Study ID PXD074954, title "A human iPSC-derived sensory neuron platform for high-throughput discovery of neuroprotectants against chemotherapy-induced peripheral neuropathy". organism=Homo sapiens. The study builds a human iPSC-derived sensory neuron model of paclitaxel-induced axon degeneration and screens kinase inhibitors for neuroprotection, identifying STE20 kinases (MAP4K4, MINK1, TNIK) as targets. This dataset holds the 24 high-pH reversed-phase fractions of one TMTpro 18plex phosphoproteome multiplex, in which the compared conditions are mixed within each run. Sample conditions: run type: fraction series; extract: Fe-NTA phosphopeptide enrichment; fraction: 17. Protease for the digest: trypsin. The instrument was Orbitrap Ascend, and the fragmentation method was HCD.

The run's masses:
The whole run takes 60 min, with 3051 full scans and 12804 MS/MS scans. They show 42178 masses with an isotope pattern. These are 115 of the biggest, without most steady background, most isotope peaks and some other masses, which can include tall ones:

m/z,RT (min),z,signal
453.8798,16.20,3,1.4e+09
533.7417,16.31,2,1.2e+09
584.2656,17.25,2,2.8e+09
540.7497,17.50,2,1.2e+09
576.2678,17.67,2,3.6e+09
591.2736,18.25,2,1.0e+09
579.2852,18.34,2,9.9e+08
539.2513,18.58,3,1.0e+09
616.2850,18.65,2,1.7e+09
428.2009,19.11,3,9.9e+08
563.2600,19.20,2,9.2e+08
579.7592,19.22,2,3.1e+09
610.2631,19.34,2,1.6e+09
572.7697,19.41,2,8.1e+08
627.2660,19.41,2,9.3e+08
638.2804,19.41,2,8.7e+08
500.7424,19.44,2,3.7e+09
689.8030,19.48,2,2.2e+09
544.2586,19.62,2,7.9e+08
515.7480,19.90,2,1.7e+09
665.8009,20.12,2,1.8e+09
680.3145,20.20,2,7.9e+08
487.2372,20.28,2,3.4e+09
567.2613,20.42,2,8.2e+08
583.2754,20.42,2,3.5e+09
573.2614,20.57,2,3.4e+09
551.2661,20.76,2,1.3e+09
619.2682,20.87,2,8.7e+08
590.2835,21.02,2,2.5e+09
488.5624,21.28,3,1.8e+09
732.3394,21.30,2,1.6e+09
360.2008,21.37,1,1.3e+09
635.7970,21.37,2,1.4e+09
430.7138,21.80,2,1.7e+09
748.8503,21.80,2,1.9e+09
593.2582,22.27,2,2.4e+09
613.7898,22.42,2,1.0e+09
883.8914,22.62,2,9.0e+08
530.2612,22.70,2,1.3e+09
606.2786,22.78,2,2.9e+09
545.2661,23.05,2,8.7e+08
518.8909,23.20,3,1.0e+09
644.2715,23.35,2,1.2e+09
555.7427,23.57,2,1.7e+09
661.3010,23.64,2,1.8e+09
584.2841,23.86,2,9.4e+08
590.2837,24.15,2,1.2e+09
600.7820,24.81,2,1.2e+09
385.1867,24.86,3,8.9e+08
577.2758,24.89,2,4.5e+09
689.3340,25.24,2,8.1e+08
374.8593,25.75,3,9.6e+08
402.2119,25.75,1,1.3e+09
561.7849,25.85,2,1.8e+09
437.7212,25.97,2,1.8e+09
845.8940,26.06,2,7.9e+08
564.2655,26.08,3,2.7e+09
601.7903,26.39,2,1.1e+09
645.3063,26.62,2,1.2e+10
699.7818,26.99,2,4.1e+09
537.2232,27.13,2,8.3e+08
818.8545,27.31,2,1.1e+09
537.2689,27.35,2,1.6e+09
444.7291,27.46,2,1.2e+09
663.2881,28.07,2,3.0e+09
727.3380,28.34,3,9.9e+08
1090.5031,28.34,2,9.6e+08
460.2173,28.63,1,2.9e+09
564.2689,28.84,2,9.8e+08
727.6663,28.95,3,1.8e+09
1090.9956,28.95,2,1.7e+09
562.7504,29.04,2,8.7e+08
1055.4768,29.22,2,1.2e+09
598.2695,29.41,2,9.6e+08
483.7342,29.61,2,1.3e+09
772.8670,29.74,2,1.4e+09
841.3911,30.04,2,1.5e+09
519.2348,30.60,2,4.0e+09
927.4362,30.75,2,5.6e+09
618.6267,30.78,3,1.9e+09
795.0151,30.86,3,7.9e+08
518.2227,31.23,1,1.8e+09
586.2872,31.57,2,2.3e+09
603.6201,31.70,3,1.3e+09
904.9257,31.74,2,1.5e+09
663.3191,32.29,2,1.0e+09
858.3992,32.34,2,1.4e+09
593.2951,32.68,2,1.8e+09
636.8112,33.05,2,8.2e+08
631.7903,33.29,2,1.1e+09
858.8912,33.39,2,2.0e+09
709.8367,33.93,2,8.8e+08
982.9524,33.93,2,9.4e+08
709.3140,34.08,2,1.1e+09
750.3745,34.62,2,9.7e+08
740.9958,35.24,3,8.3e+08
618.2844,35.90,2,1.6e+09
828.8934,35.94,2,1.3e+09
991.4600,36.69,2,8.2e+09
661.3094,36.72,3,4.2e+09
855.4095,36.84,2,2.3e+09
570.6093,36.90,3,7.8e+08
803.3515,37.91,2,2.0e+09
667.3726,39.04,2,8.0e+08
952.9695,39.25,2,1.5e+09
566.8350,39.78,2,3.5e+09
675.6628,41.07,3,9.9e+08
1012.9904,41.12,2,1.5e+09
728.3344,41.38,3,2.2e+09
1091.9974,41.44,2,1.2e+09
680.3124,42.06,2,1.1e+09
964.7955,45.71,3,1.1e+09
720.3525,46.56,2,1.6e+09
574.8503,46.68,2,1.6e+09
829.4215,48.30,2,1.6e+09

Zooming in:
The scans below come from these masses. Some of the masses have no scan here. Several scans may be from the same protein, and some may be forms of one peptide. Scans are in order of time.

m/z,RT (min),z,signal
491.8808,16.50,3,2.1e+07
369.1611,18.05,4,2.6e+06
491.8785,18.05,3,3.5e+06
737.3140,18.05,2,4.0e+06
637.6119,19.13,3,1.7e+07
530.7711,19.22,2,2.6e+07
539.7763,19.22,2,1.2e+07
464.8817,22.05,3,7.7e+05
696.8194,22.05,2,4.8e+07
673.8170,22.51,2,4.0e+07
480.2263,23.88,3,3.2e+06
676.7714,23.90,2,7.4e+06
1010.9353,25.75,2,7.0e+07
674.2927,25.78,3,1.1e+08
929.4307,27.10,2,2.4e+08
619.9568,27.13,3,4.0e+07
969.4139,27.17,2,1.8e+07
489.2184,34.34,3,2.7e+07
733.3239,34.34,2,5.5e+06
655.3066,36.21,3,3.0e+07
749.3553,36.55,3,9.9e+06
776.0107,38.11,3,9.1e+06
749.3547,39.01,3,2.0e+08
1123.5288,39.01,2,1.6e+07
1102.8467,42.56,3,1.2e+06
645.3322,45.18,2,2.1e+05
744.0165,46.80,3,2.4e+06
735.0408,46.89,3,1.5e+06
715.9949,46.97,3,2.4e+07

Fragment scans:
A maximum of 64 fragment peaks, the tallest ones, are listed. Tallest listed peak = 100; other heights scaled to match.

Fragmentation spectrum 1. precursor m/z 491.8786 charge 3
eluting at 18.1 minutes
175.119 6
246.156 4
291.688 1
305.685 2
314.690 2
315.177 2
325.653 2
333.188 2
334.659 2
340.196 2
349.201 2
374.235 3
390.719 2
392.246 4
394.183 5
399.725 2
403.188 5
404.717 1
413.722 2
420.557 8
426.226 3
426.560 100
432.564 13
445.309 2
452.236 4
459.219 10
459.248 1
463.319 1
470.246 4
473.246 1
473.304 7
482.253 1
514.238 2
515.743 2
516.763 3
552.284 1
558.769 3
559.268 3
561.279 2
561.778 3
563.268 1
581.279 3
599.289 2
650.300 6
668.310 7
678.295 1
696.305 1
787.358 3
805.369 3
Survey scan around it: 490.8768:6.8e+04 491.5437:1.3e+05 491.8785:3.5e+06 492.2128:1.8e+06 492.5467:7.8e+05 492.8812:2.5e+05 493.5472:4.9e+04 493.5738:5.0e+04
Marked peaks: 175.119 y1 +R; 246.156 y2 +A; 333.188 y3 +S; 470.246 y4 +H; 599.289 y5 +E; 315.177 y3-18; 452.236 y4-18; 581.279 y5-18; 668.310 y6-98; 334.659 y6-98(2+); 805.369 y7-98; 403.188 y7-98(2+); 473.304 b2-98; 305.685 b3-98(2+); 459.219 parent-98(3+)
Peptide: [TMTpro]-S[Phospho]VHS[Phospho]EHSAR
Certainty: 0.75
Other contenders: [TMTpro]-S[Phospho]VHSEHS[Phospho]AR - 0.20
Too few site-determining ions to place the modification firmly.

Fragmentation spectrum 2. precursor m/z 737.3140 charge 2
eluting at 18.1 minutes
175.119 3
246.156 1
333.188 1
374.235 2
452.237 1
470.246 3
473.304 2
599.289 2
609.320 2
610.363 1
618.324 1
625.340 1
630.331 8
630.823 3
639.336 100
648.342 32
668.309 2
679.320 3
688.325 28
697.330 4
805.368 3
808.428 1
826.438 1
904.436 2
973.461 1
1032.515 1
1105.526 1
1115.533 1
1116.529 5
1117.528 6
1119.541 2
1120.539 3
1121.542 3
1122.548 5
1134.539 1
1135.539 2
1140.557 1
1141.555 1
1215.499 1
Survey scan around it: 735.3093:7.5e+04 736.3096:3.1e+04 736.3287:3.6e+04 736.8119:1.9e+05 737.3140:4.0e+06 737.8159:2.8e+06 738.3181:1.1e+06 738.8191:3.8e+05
Marked peaks: 175.119 y1 +R; 246.156 y2 +A; 333.188 y3 +S; 470.246 y4 +H; 599.289 y5 +E; 452.237 y4-18; 668.309 y6-98; 805.368 y7-98; 904.436 y8-98; 473.304 b2-98; 610.363 b3-98; 688.325 parent-98(2+)
Peptide: [TMTpro]-S[Phospho]VHS[Phospho]EHSAR
Certainty: 0.98
Other contenders: n/a

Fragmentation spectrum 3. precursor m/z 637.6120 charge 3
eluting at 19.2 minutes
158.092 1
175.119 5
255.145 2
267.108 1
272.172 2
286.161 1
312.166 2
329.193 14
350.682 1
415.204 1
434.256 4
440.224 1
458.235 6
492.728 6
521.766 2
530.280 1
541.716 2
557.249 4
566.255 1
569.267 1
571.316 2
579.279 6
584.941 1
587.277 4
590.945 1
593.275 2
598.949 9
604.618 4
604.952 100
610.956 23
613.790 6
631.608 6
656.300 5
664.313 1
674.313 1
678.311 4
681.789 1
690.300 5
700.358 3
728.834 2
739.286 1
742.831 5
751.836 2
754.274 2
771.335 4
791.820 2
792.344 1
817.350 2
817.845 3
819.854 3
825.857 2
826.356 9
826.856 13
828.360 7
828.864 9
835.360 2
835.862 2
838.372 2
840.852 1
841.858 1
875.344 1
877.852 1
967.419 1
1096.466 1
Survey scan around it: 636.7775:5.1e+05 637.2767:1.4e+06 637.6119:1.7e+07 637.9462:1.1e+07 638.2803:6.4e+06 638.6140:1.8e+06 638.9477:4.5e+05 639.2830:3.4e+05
Marked peaks: 175.119 y1 +R; 272.172 y2 +P; 329.193 y3 +G; 458.235 y4 +E; 587.277 y5 +E; 754.274 y6 +S[Phospho]; 541.716 y9(2+) +GRD; 739.286 y12(2+) +HEE; 434.256 b1 +[TMTpro]-E; 571.316 b2 +H; 286.161 b2(2+); 700.358 b3 +E; 350.682 b3(2+); 415.204 b4(2+) +E; 521.766 b6(2+) +GR; 579.279 b7(2+) +D; 791.820 b10(2+) +S[Phospho]EE; 158.092 y1-17; 255.145 y2-17; 312.166 y3-17; 440.224 y4-18; 569.267 y5-18; 656.300 y6-98; 492.728 y9-98(2+); 557.249 y10-98(2+); 690.300 y12-98(2+); 613.790 b8-98(2+); 678.311 b9-98(2+); 742.831 b10-98(2+); 604.952 parent-98(3+); 631.608 parent-18(3+); 267.108 int(HE)
Peptide: [TMTpro]-EHEEGRDS[Phospho]EEGPR
Certainty: 0.99
Other contenders: n/a

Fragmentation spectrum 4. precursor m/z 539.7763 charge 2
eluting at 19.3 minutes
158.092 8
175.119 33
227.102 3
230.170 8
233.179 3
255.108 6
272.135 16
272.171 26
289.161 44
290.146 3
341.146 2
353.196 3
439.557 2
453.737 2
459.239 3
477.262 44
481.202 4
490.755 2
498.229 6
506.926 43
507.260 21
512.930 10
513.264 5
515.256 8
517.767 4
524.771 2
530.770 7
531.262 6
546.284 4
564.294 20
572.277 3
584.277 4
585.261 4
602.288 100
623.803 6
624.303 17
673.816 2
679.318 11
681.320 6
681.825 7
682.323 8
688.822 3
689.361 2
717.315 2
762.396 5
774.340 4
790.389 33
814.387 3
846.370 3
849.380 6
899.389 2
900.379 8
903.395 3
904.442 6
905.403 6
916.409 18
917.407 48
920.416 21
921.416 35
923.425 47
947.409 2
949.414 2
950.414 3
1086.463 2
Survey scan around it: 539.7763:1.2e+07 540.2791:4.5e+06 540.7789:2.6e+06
Marked peaks: 175.119 y1 +R; 289.161 y2 +N; 515.256 y4 +PE; 602.288 y5 +S; 717.315 y6 +D; 477.262 b2 +[TMTpro]-GD; 564.294 b3 +S; 790.389 b5 +PE; 158.092 y1-17; 272.135 y2-17; 498.229 y4-17; 584.277 y5-18; 585.261 y5-17; 546.284 b3-18; 762.396 a5; 530.770 parent-18(2+); 531.262 parent-17(2+); 227.102 int(PE); 341.146 int(PEN)
Peptide: [TMTpro]-GDSPENR
Certainty: 0.99
Other contenders: n/a

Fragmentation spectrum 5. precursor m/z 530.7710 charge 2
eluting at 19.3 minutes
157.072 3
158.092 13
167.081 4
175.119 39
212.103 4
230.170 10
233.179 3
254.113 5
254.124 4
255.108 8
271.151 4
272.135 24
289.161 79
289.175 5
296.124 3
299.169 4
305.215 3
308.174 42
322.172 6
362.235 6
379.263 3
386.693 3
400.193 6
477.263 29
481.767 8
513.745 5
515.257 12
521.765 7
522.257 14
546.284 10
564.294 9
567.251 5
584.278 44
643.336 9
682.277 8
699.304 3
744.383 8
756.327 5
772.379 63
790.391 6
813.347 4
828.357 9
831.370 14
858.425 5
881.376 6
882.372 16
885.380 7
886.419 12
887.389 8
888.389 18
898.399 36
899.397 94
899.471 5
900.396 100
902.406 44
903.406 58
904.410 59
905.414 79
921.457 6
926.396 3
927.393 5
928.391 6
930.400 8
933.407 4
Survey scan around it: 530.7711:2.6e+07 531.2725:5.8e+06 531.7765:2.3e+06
Relative to scan 4, the neutral mass is about 18.01 Da lighter. The peaks in common include scan 4's b2, y1, y2 and y4. Moved by the same mass: that scan's b3 to 546.284, b5 to 772.379, y5 to 584.278, y6 to 699.304.
Marked peaks: 175.119 y1 +R; 289.161 y2 +N; 515.257 y4 +PE; 584.278 y5 +S[Dehydrated]; 699.304 y6 +D; 362.235 b1 +[TMTpro]-G; 477.263 b2 +D; 546.284 b3 +S[Dehydrated]; 643.336 b4 +P; 772.379 b5 +E; 886.419 b6 +N; 158.092 y1-17; 271.151 y2-18; 272.135 y2-17; 400.193 y3-18; 567.251 y5-17; 682.277 y6-17; 744.383 a5; 858.425 a6; 521.765 parent-18(2+); 522.257 parent-17(2+); 296.124 int(S[Dehydrated]PE); 305.215 intact tag
Peptide: [TMTpro]-GDS[Dehydrated]PENR
Certainty: 0.85
Other contenders: other - 0.15

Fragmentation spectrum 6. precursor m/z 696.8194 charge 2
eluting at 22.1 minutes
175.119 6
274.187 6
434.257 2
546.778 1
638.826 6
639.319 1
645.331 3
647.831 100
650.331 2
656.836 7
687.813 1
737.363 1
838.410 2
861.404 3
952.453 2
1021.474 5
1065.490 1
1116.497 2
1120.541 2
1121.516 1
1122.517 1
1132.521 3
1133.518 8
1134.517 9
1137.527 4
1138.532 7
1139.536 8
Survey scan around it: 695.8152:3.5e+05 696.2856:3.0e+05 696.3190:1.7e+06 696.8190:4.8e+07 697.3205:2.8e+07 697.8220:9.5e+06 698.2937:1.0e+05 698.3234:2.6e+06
Marked peaks: 175.119 y1 +R; 274.187 y2 +V; 434.257 b1 +[TMTpro]-E; 650.331 b3 +SE; 737.363 b4 +S; 838.410 b5 +T; 952.453 b6 +N; 645.331 y6-98; 861.404 y8-98; 1021.474 b7-98; 1120.541 b8-98; 647.831 parent-98(2+); 687.813 parent-18(2+)
Peptide: [TMTpro]-ESESTNS[Phospho]VR
Certainty: 0.99
Other contenders: n/a

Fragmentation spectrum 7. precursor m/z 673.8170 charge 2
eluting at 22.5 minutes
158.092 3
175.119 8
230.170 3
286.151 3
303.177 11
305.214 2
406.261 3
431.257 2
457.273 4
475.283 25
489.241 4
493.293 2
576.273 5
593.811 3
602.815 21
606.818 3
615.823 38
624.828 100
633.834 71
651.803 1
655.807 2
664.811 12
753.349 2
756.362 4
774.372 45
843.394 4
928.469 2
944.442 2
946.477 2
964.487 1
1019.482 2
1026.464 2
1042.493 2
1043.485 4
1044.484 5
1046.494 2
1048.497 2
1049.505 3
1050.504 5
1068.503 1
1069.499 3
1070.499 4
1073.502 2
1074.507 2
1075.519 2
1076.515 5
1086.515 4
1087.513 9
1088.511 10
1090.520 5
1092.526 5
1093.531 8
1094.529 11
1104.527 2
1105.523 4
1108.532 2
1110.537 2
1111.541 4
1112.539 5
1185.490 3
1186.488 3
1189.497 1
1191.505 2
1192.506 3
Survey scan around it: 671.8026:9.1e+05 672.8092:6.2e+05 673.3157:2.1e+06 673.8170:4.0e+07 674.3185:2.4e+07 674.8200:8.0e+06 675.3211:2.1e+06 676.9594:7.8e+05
Marked peaks: 175.119 y1 +R; 303.177 y3 +GA; 489.241 y5 +GE; 576.273 y6 +S; 774.372 y8 +PT; 406.261 b1 +[TMTpro]-T; 158.092 y1-17; 286.151 y3-17; 756.362 y8-18; 843.394 y9-98; 475.283 b2-98; 753.349 b4-18; 946.477 b7-98; 624.828 parent-98(2+); 664.811 parent-18(2+); 305.214 intact tag
Peptide: [TMTpro]-TS[Phospho]PTSGEGAR
Certainty: 0.98
Other contenders: n/a

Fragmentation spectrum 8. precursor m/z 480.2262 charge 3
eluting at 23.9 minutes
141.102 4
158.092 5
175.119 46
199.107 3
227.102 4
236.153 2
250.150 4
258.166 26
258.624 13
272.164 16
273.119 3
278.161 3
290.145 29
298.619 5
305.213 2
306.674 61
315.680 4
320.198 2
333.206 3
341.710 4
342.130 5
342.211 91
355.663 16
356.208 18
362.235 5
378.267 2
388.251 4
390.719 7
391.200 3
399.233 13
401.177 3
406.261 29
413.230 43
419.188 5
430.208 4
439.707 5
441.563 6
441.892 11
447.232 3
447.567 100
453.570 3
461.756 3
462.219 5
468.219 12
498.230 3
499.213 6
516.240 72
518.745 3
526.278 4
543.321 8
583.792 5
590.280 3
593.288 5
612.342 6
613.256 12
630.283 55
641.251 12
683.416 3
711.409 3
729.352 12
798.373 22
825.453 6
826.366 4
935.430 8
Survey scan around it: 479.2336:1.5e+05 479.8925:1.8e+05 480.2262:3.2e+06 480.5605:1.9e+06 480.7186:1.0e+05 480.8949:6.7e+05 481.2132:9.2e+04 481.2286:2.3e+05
Marked peaks: 175.119 y1 +R; 290.145 y2 +D; 419.188 y3 +E; 516.240 y4 +P; 258.624 y4(2+); 630.283 y5 +N; 729.352 y6 +V; 406.261 b1 +[TMTpro]-T; 543.321 b2 +H; 272.164 b2(2+); 355.663 b3(2+) +S[Phospho]; 462.219 b5(2+) +VN; 158.092 y1-17; 273.119 y2-17; 401.177 y3-18; 498.230 y4-18; 499.213 y4-17; 613.256 y5-17; 798.373 y7-98; 935.430 y8-98; 468.219 y8-98(2+); 612.342 b3-98; 306.674 b3-98(2+); 711.409 b4-98; 356.208 b4-98(2+); 825.453 b5-98; 413.230 b5-98(2+); 461.756 b6-98(2+); 526.278 b7-98(2+); 583.792 b8-98(2+); 378.267 a1; 447.567 parent-98(3+); 199.107 int(PE-28); 227.102 int(PE); 342.130 int(PED); 305.213 intact tag
Peptide: [TMTpro]-THS[Phospho]VNPEDR
Certainty: 0.99
Other contenders: n/a

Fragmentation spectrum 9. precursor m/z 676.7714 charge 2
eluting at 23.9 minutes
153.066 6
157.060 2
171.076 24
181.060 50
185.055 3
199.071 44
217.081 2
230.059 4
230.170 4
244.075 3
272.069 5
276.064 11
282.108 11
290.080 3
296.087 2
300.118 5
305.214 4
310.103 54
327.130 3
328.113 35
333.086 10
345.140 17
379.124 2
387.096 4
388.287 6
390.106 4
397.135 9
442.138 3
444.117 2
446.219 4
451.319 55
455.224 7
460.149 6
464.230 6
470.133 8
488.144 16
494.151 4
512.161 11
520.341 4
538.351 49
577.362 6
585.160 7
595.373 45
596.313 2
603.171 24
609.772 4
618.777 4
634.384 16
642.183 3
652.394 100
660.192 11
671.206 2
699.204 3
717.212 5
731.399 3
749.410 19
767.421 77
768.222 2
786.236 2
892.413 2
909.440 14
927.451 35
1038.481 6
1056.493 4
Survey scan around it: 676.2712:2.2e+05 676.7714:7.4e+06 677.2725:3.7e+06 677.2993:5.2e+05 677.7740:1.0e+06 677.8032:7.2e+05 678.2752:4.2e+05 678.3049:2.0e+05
Marked peaks: 451.319 y1 +K[TMTpro]; 538.351 y2 +S; 595.373 y3 +G; 652.394 y4 +G; 767.421 y5 +D; 927.451 y6 +C[Carbamidomethyl]; 464.230 y6(2+); 1056.493 y7 +E; 520.341 y2-18; 577.362 y3-18; 634.384 y4-18; 749.410 y5-18; 909.440 y6-18; 455.224 y6-18(2+); 1038.481 y7-18; 199.071 b2-98; 328.113 b3-98; 488.144 b4-98; 603.171 b5-98; 660.192 b6-98; 717.212 b7-98; 272.069 int(EC[Carbamidomethyl]-18); 276.064 int(C[Carbamidomethyl]D); 290.080 int(EC[Carbamidomethyl]); 333.086 int(C[Carbamidomethyl]DG); 390.106 int(C[Carbamidomethyl]DGG); 305.214 intact tag
Peptide: [Acetyl]-SS[Phospho]EC[Carbamidomethyl]DGGSK[TMTpro]
Certainty: 0.65
Other contenders: [Acetyl]-S[Phospho]SEC[Carbamidomethyl]DGGSK[TMTpro] - 0.35
Too few site-determining ions to place the modification firmly.

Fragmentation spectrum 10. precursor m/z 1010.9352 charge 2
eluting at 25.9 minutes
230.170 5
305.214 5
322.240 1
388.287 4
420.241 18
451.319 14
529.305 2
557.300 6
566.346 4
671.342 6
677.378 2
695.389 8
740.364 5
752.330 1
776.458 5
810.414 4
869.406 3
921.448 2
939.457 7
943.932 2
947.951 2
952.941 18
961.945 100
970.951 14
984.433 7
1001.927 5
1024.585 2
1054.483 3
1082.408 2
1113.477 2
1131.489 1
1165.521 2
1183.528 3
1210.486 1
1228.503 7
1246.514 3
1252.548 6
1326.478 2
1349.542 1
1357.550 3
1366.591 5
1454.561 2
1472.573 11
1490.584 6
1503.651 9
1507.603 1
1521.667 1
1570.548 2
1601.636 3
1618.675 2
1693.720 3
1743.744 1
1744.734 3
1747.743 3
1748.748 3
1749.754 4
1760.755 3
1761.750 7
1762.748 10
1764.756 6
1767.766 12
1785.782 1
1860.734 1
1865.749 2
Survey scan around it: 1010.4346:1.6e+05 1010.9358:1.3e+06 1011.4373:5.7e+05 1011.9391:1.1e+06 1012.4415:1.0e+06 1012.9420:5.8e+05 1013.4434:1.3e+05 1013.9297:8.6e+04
Marked peaks: 451.319 y1 +K[TMTpro]; 566.346 y2 +D; 695.389 y3 +E; 810.414 y4 +D; 939.457 y5 +E; 1054.483 y6 +D; 1183.528 y7 +E; 1601.636 y10 +HNS[Phospho]; 420.241 b1 +[TMTpro]-D; 557.300 b2 +H; 671.342 b3 +N; 1082.408 b6 +S[Phospho]ED; 1326.478 b8 +ED; 1570.548 b10 +ED; 677.378 y3-18; 921.448 y5-18; 1165.521 y7-18; 1252.548 y8-98; 1366.591 y9-98; 1503.651 y10-98; 752.330 y10-98(2+); 740.364 b4-98; 869.406 b5-98; 984.433 b6-98; 1113.477 b7-98; 1228.503 b8-98; 1357.550 b9-98; 1472.573 b10-98; 529.305 a2; 961.945 parent-98(2+); 1001.927 parent-18(2+); 305.214 intact tag
Peptide: [TMTpro]-DHNS[Phospho]EDEDEDK[TMTpro]
Certainty: 0.99
Other contenders: n/a

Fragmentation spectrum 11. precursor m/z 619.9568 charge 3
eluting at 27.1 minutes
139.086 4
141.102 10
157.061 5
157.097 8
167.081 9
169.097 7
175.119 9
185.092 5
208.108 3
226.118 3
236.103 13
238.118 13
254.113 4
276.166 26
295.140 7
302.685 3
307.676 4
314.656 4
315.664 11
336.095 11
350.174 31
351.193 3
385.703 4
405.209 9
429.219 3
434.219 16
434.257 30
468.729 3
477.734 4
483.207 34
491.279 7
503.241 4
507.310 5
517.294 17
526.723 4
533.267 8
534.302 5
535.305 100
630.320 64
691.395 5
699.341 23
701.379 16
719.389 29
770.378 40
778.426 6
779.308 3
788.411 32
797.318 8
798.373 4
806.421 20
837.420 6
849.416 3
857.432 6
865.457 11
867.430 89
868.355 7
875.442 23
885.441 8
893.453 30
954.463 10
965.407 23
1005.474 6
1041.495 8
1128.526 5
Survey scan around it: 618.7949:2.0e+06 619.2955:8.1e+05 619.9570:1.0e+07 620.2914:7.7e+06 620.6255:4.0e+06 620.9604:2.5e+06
Marked peaks: 175.119 y1 +R; 276.166 y2 +T; 405.209 y3 +E; 533.267 y4 +Q; 630.320 y5 +P; 315.664 y5(2+); 797.318 y6 +S[Phospho]; 868.355 y7 +A; 965.407 y8 +P; 483.207 y8(2+); 526.723 y9(2+) +S; 434.257 b1 +[TMTpro]-E; 535.305 b2 +T; 719.389 b4 +PS; 806.421 b5 +S; 893.453 b6 +S; 699.341 y6-98; 779.308 y6-18; 350.174 y6-98(2+); 770.378 y7-98; 867.430 y8-98; 434.219 y8-98(2+); 954.463 y9-98; 477.734 y9-98(2+); 1041.495 y10-98; 1128.526 y11-98; 517.294 b2-18; 701.379 b4-18; 788.411 b5-18; 875.442 b6-18; 507.310 a2; 691.395 a4; 778.426 a5; 865.457 a6; 141.102 int(PA-28); 157.097 int(PS-28); 167.081 int(PS-18); 169.097 int(PA); 185.092 int(PS); 226.118 int(PQ); 336.095 int(PAS[Phospho])
Peptide: [TMTpro]-ETPSSSPAS[Phospho]PQETR
Certainty: 0.99
Other contenders: n/a

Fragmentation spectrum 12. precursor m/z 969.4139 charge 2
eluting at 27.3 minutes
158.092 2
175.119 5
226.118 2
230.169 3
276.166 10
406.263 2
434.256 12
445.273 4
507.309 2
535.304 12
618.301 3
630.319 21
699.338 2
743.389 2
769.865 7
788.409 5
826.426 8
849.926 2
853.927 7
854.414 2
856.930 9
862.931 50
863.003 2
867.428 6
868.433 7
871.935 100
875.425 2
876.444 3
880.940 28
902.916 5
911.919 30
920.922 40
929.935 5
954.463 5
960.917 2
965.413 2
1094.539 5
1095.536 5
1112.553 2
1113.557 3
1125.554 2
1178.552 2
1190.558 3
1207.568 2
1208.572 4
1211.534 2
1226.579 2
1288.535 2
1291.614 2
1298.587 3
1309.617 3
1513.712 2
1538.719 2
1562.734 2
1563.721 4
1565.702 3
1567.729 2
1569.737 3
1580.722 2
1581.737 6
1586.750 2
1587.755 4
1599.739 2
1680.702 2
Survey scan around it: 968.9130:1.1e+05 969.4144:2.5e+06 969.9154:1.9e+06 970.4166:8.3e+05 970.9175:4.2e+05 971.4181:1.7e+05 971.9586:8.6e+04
Compared with scan 11, the neutral mass is about 79.96 Da heavier. The peaks in common include scan 11's b1, b2, y1, y2, y5 and y8.
Marked peaks: 175.119 y1 +R; 276.166 y2 +T; 630.319 y5 +PQE; 965.413 y8 +PAS[Phospho]; 434.256 b1 +[TMTpro]-E; 535.304 b2 +T; 158.092 y1-17; 699.338 y6-98; 867.428 y8-98; 954.463 y9-98; 788.409 b5-98; 406.263 a1; 507.309 a2
Peptide: [TMTpro]-ETPSS[Phospho]SPAS[Phospho]PQETR
Certainty: 0.50
Other contenders: [TMTpro]-ETPS[Phospho]SSPAS[Phospho]PQETR - 0.40
Too few site-determining ions to place the modification firmly.

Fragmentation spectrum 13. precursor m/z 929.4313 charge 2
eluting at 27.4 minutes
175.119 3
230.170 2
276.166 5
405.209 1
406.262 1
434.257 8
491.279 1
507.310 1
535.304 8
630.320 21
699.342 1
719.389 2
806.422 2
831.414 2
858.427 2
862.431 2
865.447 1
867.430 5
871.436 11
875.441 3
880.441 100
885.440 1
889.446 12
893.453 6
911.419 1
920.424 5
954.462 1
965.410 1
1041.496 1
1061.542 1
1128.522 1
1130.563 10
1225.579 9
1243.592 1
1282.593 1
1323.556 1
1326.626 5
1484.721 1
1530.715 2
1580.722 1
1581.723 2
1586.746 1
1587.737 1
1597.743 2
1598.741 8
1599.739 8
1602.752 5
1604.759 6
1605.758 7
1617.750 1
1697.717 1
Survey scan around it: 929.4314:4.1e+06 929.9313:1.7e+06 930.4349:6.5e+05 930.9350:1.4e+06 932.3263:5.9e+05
Same neutral mass as scan 11, in a different charge state and at about the same time. Shared peaks include scan 11's b4, b5, b6, y1, y2, y3, y5 and y8.
Marked peaks: 175.119 y1 +R; 276.166 y2 +T; 405.209 y3 +E; 630.320 y5 +PQ; 965.410 y8 +PAS[Phospho]; 1323.556 y12; 434.257 b1 +[TMTpro]-E; 535.304 b2 +T; 719.389 b4 +PS; 806.422 b5 +S; 893.453 b6 +S; 1061.542 b8 +PA; 699.342 y6-98; 867.430 y8-98; 954.462 y9-98; 1041.496 y10-98; 1128.522 y11-98; 1225.579 y12-98; 1326.626 y13-98; 875.441 b6-18; 1130.563 b9-98; 1484.721 b12-98; 406.262 a1; 507.310 a2; 880.441 parent-98(2+); 920.424 parent-18(2+)
Peptide: [TMTpro]-ETPSSSPAS[Phospho]PQETR
Certainty: 0.99
Other contenders: n/a

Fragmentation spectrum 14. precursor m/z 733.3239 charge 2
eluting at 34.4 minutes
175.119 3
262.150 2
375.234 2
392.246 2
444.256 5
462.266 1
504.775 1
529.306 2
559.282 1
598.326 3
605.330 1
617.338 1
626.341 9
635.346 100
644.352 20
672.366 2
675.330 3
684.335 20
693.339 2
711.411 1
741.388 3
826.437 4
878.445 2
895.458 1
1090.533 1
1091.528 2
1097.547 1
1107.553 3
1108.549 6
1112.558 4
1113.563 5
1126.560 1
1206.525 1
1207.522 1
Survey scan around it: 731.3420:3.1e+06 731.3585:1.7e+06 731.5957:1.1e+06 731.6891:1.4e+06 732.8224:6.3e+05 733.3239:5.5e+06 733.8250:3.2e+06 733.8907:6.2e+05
Marked peaks: 175.119 y1 +R; 262.150 y2 +S; 375.234 y3 +L; 392.246 b1 +[TMTpro]-S; 529.306 b2 +H; 444.256 y4-98; 559.282 y5-98; 672.366 y6-98; 598.326 b3-98; 711.411 b4-98; 826.437 b5-98; 684.335 parent-98(2+)
Peptide: [TMTpro]-SHS[Phospho]LDS[Phospho]LSR
Certainty: 0.99
Other contenders: n/a

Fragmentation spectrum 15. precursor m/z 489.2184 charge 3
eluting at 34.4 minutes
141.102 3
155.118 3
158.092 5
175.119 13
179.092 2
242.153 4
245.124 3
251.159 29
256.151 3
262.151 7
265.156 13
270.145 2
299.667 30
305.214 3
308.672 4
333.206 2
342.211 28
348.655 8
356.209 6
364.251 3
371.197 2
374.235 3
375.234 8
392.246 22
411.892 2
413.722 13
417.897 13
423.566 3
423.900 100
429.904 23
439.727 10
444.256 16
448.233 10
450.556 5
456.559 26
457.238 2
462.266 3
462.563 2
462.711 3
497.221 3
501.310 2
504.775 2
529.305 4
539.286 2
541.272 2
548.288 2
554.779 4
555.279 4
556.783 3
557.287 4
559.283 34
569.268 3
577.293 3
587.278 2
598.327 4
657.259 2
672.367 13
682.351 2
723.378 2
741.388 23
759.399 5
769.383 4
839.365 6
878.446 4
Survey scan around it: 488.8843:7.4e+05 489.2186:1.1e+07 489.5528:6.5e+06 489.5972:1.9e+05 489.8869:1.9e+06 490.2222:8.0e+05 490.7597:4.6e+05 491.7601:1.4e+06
Same neutral mass as scan 14, at another charge and at about the same time. Shared peaks include scan 14's b1, b2, y1, y2 and y3.
Marked peaks: 175.119 y1 +R; 262.151 y2 +S; 375.234 y3 +L; 657.259 y5 +DS[Phospho]; 392.246 b1 +[TMTpro]-S; 529.305 b2 +H; 265.156 b2(2+); 348.655 b3(2+) +S[Phospho]; 462.711 b5(2+) +LD; 158.092 y1-17; 245.124 y2-17; 444.256 y4-98; 559.283 y5-98; 672.367 y6-98; 839.365 y7-98; 256.151 b2-18(2+); 598.327 b3-98; 299.667 b3-98(2+); 356.209 b4-98(2+); 413.722 b5-98(2+); 497.221 b6-98(2+); 364.251 a1; 501.310 a2; 456.559 parent-98(3+); 305.214 intact tag
Peptide: [TMTpro]-SHS[Phospho]LDS[Phospho]LSR
Certainty: 0.90
Other contenders: [TMTpro]-S[Phospho]HSLDS[Phospho]LSR - 0.10
Too few site-determining ions to place the modification firmly.

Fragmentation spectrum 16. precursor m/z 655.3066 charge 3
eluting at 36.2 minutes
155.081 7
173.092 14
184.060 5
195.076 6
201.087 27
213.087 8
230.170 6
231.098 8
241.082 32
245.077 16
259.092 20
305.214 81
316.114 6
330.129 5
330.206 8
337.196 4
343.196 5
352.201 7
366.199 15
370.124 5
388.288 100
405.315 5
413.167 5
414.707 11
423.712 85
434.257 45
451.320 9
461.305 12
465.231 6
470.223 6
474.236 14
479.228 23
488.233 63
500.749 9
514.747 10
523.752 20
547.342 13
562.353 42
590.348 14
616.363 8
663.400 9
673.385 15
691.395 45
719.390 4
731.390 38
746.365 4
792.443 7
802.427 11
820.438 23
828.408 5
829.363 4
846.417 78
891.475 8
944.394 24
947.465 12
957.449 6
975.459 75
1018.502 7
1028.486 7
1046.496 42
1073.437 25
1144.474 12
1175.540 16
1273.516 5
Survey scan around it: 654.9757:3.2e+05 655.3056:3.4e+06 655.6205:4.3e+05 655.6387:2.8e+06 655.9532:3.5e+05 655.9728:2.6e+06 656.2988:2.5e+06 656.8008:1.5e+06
Marked peaks: nothing assigned
Peptide: unassigned

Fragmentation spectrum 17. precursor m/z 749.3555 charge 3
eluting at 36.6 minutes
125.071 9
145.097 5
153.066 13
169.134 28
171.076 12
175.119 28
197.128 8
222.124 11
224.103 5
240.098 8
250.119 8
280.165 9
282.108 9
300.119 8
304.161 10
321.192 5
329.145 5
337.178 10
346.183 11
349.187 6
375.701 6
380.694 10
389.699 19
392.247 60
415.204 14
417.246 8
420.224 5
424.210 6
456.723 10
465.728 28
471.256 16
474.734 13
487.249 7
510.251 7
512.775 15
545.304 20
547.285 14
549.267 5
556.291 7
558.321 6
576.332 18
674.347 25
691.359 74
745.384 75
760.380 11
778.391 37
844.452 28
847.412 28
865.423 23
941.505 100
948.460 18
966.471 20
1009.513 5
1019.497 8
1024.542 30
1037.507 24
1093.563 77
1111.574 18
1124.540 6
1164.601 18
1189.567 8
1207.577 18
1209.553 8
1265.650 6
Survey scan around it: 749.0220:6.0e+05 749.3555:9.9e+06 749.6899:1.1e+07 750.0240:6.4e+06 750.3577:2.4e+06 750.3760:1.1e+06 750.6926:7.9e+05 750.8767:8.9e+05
Marked peaks: 175.119 y1 +R; 304.161 y2 +E; 417.246 y3 +I; 545.304 y4 +Q; 674.347 y5 +E; 745.384 y6 +A; 844.452 y7 +V; 941.505 y8 +P; 471.256 y8(2+); 1209.553 y10 +ST[Phospho]; 392.247 b1 +[TMTpro]-S; 576.332 b3 +PS; 691.359 b4 +D; 778.391 b5 +S; 865.423 b6 +S; 966.471 b7 +T; 1037.507 b8 +A; 1124.540 b9 +S; 1024.542 y9-98; 512.775 y9-98(2+); 1111.574 y10-98; 556.291 y10-98(2+); 558.321 b3-18; 760.380 b5-18; 847.412 b6-18; 948.460 b7-18; 1019.497 b8-18; 1207.577 b10-98; 1009.513 a8; 169.134 int(PV-28); 197.128 int(PV); 282.108 int(PSD-18); 300.119 int(PSD); 329.145 int(AEQ)
Peptide: [TMTpro]-SPSDSSTAST[Phospho]PVAEQIER
Certainty: 0.99
Other contenders: n/a

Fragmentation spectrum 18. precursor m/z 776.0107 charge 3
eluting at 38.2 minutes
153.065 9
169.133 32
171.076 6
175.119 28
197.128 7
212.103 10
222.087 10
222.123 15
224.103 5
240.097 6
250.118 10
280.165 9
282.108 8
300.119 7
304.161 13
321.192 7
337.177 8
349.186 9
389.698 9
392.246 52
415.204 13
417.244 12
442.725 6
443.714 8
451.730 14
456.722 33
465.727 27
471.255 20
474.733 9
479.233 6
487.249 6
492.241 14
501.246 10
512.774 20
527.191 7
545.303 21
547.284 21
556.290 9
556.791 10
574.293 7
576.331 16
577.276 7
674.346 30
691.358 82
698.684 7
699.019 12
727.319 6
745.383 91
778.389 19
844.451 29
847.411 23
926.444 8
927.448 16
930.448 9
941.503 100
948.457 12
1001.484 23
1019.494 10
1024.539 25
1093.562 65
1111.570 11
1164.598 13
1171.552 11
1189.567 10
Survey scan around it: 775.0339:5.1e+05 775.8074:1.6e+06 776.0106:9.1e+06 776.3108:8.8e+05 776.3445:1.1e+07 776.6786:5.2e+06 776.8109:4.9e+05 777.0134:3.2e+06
Relative to scan 17, the neutral mass is about 79.97 Da heavier. The peaks in common include that scan's y2, y3, y4, y5, y6, y7, y8 and y8(2+).
Marked peaks: 175.119 y1 +R; 304.161 y2 +E; 417.244 y3 +I; 545.303 y4 +Q; 674.346 y5 +E; 745.383 y6 +A; 844.451 y7 +V; 941.503 y8 +P; 471.255 y8(2+); 392.246 b1 +[TMTpro]-S; 576.331 b3 +PS; 691.358 b4 +D; 778.389 b5 +S; 1024.539 y9-98; 512.774 y9-98(2+); 1111.570 y10-98; 556.290 y10-98(2+); 847.411 b6-98; 948.457 b7-98; 1019.494 b8-98; 169.133 int(PV-28); 197.128 int(PV); 282.108 int(PSD-18); 300.119 int(PSD); 556.791 y10-98(2+) 13C
Peptide: [TMTpro]-SPSDSS[Phospho]TAST[Phospho]PVAEQIER
Certainty: 0.70
Other contenders: [TMTpro]-SPSDSST[Phospho]AST[Phospho]PVAEQIER - 0.25
Too few site-determining ions to place the modification firmly.

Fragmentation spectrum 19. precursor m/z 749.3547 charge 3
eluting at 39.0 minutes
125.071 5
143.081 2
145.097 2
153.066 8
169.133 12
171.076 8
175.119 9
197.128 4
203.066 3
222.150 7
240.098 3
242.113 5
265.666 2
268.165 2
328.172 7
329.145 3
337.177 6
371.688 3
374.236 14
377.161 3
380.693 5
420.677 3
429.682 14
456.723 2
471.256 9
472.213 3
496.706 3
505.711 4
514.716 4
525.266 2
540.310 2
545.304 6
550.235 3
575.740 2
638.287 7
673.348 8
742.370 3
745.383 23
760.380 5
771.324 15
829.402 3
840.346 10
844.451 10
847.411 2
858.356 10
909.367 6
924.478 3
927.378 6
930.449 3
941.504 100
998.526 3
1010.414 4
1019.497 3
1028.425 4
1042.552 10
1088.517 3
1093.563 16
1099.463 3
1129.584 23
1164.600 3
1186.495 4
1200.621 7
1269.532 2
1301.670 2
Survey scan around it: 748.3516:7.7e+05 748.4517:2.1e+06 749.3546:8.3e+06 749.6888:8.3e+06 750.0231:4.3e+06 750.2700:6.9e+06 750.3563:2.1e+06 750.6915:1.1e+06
Same precursor as scan 17, but 2 min later. A modification may sit on another residue here, which would move the fragments between the two sites. Recurring here: scan 17's y1, y4, y6, y7, y8 and y8(2+).
Marked peaks: 175.119 y1 +R; 545.304 y4 +QIE; 745.383 y6 +AE; 844.451 y7 +V; 941.504 y8 +P; 471.256 y8(2+); 1042.552 y9 +T; 1129.584 y10 +S; 1200.621 y11 +A; 1301.670 y12 +T; 472.213 b1 +[TMTpro]-S[Phospho]; 771.324 b4 +PSD; 858.356 b5 +S; 924.478 y8-17; 638.287 b3-18; 673.348 b4-98; 760.380 b5-98; 840.346 b5-18; 847.411 b6-98; 927.378 b6-18; 1028.425 b7-18; 1019.497 b8-98; 1099.463 b8-18; 1186.495 b9-18; 169.133 int(PV-28); 197.128 int(PV); 203.066 int(SD); 268.165 int(PVA); 329.145 int(AEQ); 525.266 int(PVAEQ)
Peptide: [TMTpro]-S[Phospho]PSDSSTASTPVAEQIER
Certainty: 0.99
Other contenders: n/a

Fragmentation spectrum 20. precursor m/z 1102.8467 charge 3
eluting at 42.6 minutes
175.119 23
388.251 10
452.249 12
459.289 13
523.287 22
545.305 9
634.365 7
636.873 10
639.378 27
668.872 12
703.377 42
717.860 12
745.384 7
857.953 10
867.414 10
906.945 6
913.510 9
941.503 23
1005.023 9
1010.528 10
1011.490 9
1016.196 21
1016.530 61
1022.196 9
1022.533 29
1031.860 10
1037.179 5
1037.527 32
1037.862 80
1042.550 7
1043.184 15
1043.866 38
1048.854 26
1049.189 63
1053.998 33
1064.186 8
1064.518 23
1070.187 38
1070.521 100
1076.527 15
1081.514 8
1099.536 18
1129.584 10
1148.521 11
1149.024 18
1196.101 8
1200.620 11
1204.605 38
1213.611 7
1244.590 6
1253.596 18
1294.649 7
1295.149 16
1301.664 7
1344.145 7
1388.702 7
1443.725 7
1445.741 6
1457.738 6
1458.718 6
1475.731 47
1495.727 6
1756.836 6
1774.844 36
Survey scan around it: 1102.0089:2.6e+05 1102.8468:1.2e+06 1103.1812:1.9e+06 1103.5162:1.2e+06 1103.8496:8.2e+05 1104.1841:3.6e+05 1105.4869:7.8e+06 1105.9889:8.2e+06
Relative to scan 17, the neutral mass is about 1060.47 Da heavier. Shared peaks include that scan's y1, y4, y6 and y8.
Marked peaks: 175.119 y1 +R; 545.305 y4 +QIE; 745.384 y6 +AE; 941.503 y8 +PV; 1042.550 y9 +T; 1129.584 y10 +S; 1200.620 y11 +A; 1301.664 y12 +T; 1388.702 y13 +S; 1475.731 y14 +S; 1774.844 y17 +PSD; 1148.521 y21(2+); 1253.596 y23(2+) +PI; 452.249 b1 +[TMTpro]-M[Oxidation]; 523.287 b2 +A; 1011.490 b6; 1458.718 y14-17; 1756.836 y17-18; 1099.536 y21-98(2+); 1204.605 y23-98(2+); 1244.590 y23-18(2+); 459.289 b2-64; 703.377 b4-98; 913.510 b6-98; 634.365 b9-98(2+); 717.860 b10-98(2+); 867.414 b13-98(2+); 1070.187 parent-98(3+); 1081.514 parent-64(3+); 1070.521 parent-98(3+) 13C; 1149.024 y21(2+) 13C
Peptide: [TMTpro]-M[Oxidation]APT[Phospho]PIPTRS[Phospho]PSDSSTASTPVAEQIER
Certainty: 0.98
Other contenders: n/a

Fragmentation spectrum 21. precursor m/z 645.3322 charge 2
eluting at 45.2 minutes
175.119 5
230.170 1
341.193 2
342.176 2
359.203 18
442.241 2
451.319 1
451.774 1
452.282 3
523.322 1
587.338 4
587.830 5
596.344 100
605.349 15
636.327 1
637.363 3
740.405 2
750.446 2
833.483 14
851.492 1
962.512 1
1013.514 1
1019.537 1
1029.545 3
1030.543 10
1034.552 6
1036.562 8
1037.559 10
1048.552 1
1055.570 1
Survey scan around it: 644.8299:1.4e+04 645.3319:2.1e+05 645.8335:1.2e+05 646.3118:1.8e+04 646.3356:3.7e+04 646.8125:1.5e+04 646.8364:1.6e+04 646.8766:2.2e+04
Marked peaks: 175.119 y1 +R; 359.203 y3 +PS; 452.282 b1 +[TMTpro]-F; 523.322 b2 +A; 637.363 b3 +N; 750.446 b4 +L; 341.193 y3-18; 342.176 y3-17; 442.241 y4-98; 740.405 y7-98; 833.483 b5-98; 596.344 parent-98(2+); 636.327 parent-18(2+)
Peptide: [TMTpro]-FANLT[Phospho]PSR
Certainty: 0.98
Other contenders: n/a

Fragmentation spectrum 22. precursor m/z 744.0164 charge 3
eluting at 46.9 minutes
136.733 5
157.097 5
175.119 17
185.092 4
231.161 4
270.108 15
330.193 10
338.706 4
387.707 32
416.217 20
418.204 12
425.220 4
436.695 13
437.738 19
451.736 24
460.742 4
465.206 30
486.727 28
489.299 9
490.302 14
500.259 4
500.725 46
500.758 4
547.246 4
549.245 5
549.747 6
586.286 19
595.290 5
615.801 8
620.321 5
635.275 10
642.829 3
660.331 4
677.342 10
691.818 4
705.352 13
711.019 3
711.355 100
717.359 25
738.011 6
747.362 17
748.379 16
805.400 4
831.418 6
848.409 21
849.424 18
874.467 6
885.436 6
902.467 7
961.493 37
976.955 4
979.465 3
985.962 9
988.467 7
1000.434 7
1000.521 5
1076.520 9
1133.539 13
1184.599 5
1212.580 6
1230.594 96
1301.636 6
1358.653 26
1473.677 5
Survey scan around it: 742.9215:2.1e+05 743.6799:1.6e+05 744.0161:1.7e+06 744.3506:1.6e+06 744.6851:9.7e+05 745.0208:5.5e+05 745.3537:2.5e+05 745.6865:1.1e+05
Marked peaks: 175.119 y1 +R; 418.204 y3 +NE; 547.246 y4 +E; 660.331 y5 +L; 747.362 y6 +S; 848.409 y7 +T; 961.493 y8 +L; 1076.520 y9 +D; 1133.539 y10 +G; 1230.594 y11 +P; 615.801 y11(2+); 1301.636 y12 +A; 1358.653 y13 +G; 1473.677 y14 +D; 231.161 b1(2+) +[TMTpro]-R; 436.695 b4(2+) +ES[Phospho]D; 465.206 b5(2+) +G; 1000.434 b6 +A; 500.725 b6(2+); 549.245 b7(2+) +P; 635.275 b9(2+) +GD; 691.818 b10(2+) +L; 1212.580 y11-18; 330.193 b3-98(2+); 387.707 b4-98(2+); 416.217 b5-98(2+); 902.467 b6-98; 451.736 b6-98(2+); 500.259 b7-98(2+); 586.286 b9-98(2+); 642.829 b10-98(2+); 979.465 b16-98(2+); 711.355 parent-98(3+); 738.011 parent-18(3+); 270.108 int(PGD); 500.758 b7-98(2+) 13C; 549.747 b7(2+) 13C
Peptide: [TMTpro]-RES[Phospho]DGAPGDLTSLENER
Certainty: 0.99
Other contenders: n/a

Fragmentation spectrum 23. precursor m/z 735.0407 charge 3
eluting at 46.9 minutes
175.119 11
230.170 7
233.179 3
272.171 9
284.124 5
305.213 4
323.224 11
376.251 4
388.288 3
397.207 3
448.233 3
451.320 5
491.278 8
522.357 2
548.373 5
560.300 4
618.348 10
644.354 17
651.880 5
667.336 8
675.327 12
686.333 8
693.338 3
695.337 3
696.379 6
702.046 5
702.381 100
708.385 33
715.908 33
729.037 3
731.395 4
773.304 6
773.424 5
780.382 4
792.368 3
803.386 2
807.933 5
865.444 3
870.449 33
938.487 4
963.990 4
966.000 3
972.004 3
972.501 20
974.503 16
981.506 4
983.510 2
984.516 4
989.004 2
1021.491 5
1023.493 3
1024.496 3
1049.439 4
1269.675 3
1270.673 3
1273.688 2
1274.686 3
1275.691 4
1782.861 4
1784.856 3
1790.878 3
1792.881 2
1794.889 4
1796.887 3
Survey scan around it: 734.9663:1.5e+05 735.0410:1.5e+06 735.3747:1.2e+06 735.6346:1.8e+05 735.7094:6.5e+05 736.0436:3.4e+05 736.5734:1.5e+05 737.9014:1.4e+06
Marked peaks: 175.119 y1 +R; 448.233 y4 +AMA; 644.354 y6 +PV; 870.449 y8 +PE; 651.880 y9(2+) +K[TMTpro]; 715.908 y11(2+) +GA; 773.424 y12(2+) +D; 376.251 b1 +[TMTpro]-A; 491.278 b2 +D; 773.304 b4 +S[Phospho]D; 667.336 b7(2+) +GAK[TMTpro]; 780.382 b9(2+) +PE; 807.933 y13-98(2+); 865.444 y14-98(2+); 560.300 b3-98; 675.327 b4-98; 803.386 b6-98; 618.348 b7-98(2+); 731.395 b9-98(2+); 702.381 parent-98(3+); 729.037 parent-18(3+); 397.207 int(EPVA); 305.213 intact tag
Peptide: [TMTpro]-ADS[Phospho]DGAK[TMTpro]PEPVAMAR
Certainty: 0.99
Other contenders: n/a

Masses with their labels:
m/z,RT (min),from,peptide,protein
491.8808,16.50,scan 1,[TMTpro]-S[Phospho]VHS[Phospho]EHSAR (site uncertain),SEC16A
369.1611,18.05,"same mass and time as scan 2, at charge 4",[TMTpro]-S[Phospho]VHS[Phospho]EHSAR,SEC16A
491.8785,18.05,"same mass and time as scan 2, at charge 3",[TMTpro]-S[Phospho]VHS[Phospho]EHSAR,SEC16A
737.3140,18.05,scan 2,[TMTpro]-S[Phospho]VHS[Phospho]EHSAR,SEC16A
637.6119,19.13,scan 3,[TMTpro]-EHEEGRDS[Phospho]EEGPR,HDGFL2
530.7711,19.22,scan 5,[TMTpro]-GDS[Dehydrated]PENR,SEC16A
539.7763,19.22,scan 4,[TMTpro]-GDSPENR,SEC16A
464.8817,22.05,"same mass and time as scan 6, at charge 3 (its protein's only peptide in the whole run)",[TMTpro]-ESESTNS[Phospho]VR,TRPM7 (rests on one peptide)
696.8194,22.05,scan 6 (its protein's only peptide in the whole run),[TMTpro]-ESESTNS[Phospho]VR,TRPM7 (rests on one peptide)
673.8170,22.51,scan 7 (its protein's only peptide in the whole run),[TMTpro]-TS[Phospho]PTSGEGAR,MAPK8IP3 (rests on one peptide)
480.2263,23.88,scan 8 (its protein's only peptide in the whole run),[TMTpro]-THS[Phospho]VNPEDR,ASXL2 (rests on one peptide)
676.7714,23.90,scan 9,[Acetyl]-SS[Phospho]EC[Carbamidomethyl]DGGSK[TMTpro] (site uncertain),SORBS1
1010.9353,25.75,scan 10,[TMTpro]-DHNS[Phospho]EDEDEDK[TMTpro],SLU7
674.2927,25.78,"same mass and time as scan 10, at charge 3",[TMTpro]-DHNS[Phospho]EDEDEDK[TMTpro],SLU7
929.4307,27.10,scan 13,[TMTpro]-ETPSSSPAS[Phospho]PQETR,SORBS1
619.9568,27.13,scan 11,[TMTpro]-ETPSSSPAS[Phospho]PQETR,SORBS1
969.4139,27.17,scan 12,[TMTpro]-ETPSS[Phospho]SPAS[Phospho]PQETR (site uncertain),SORBS1
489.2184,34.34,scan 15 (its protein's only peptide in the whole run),[TMTpro]-SHS[Phospho]LDS[Phospho]LSR (site uncertain),CCDC177 (rests on one peptide)
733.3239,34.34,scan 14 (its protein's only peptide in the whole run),[TMTpro]-SHS[Phospho]LDS[Phospho]LSR,CCDC177 (rests on one peptide)
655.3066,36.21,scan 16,unassigned,-
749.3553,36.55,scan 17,[TMTpro]-SPSDSSTAST[Phospho]PVAEQIER,DBN1
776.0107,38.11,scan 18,[TMTpro]-SPSDSS[Phospho]TAST[Phospho]PVAEQIER (site uncertain),DBN1
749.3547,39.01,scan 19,[TMTpro]-S[Phospho]PSDSSTASTPVAEQIER,DBN1
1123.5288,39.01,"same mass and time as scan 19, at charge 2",[TMTpro]-S[Phospho]PSDSSTASTPVAEQIER,DBN1
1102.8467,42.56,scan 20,[TMTpro]-M[Oxidation]APT[Phospho]PIPTRS[Phospho]PSDSSTASTPVAEQIER,DBN1
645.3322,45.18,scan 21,[TMTpro]-FANLT[Phospho]PSR,SEC16A
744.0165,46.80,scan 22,[TMTpro]-RES[Phospho]DGAPGDLTSLENER,SORBS1
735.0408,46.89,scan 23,[TMTpro]-ADS[Phospho]DGAK[TMTpro]PEPVAMAR,HDGFL2
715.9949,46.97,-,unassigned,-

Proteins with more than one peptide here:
- Scans 1, 2, 4, 5 and 21: 3 peptides of Protein transport protein Sec16A (SEC16A, O15027). These scans cover residues 340-346, 1347-1355 and 2050-2057 of its 2357 residues.
- Scans 3 and 23: 2 peptides of Hepatoma-derived growth factor-related protein 2 (HDGFL2, Q7Z4V5). These scans cover residues 238-252 and 618-630 of its 671 residues.
- Scans 9, 11, 12, 13 and 22: 3 peptides of Sorbin and SH3 domain-containing protein 1 (SORBS1, Q9BX66). These scans cover residues 2-10, 81-94 and 663-679 of its 1292 residues.
- Scans 17, 18, 19 and 20: 2 peptides of Drebrin (DBN1, Q16643). These scans cover residues 328-354 of its 649 residues.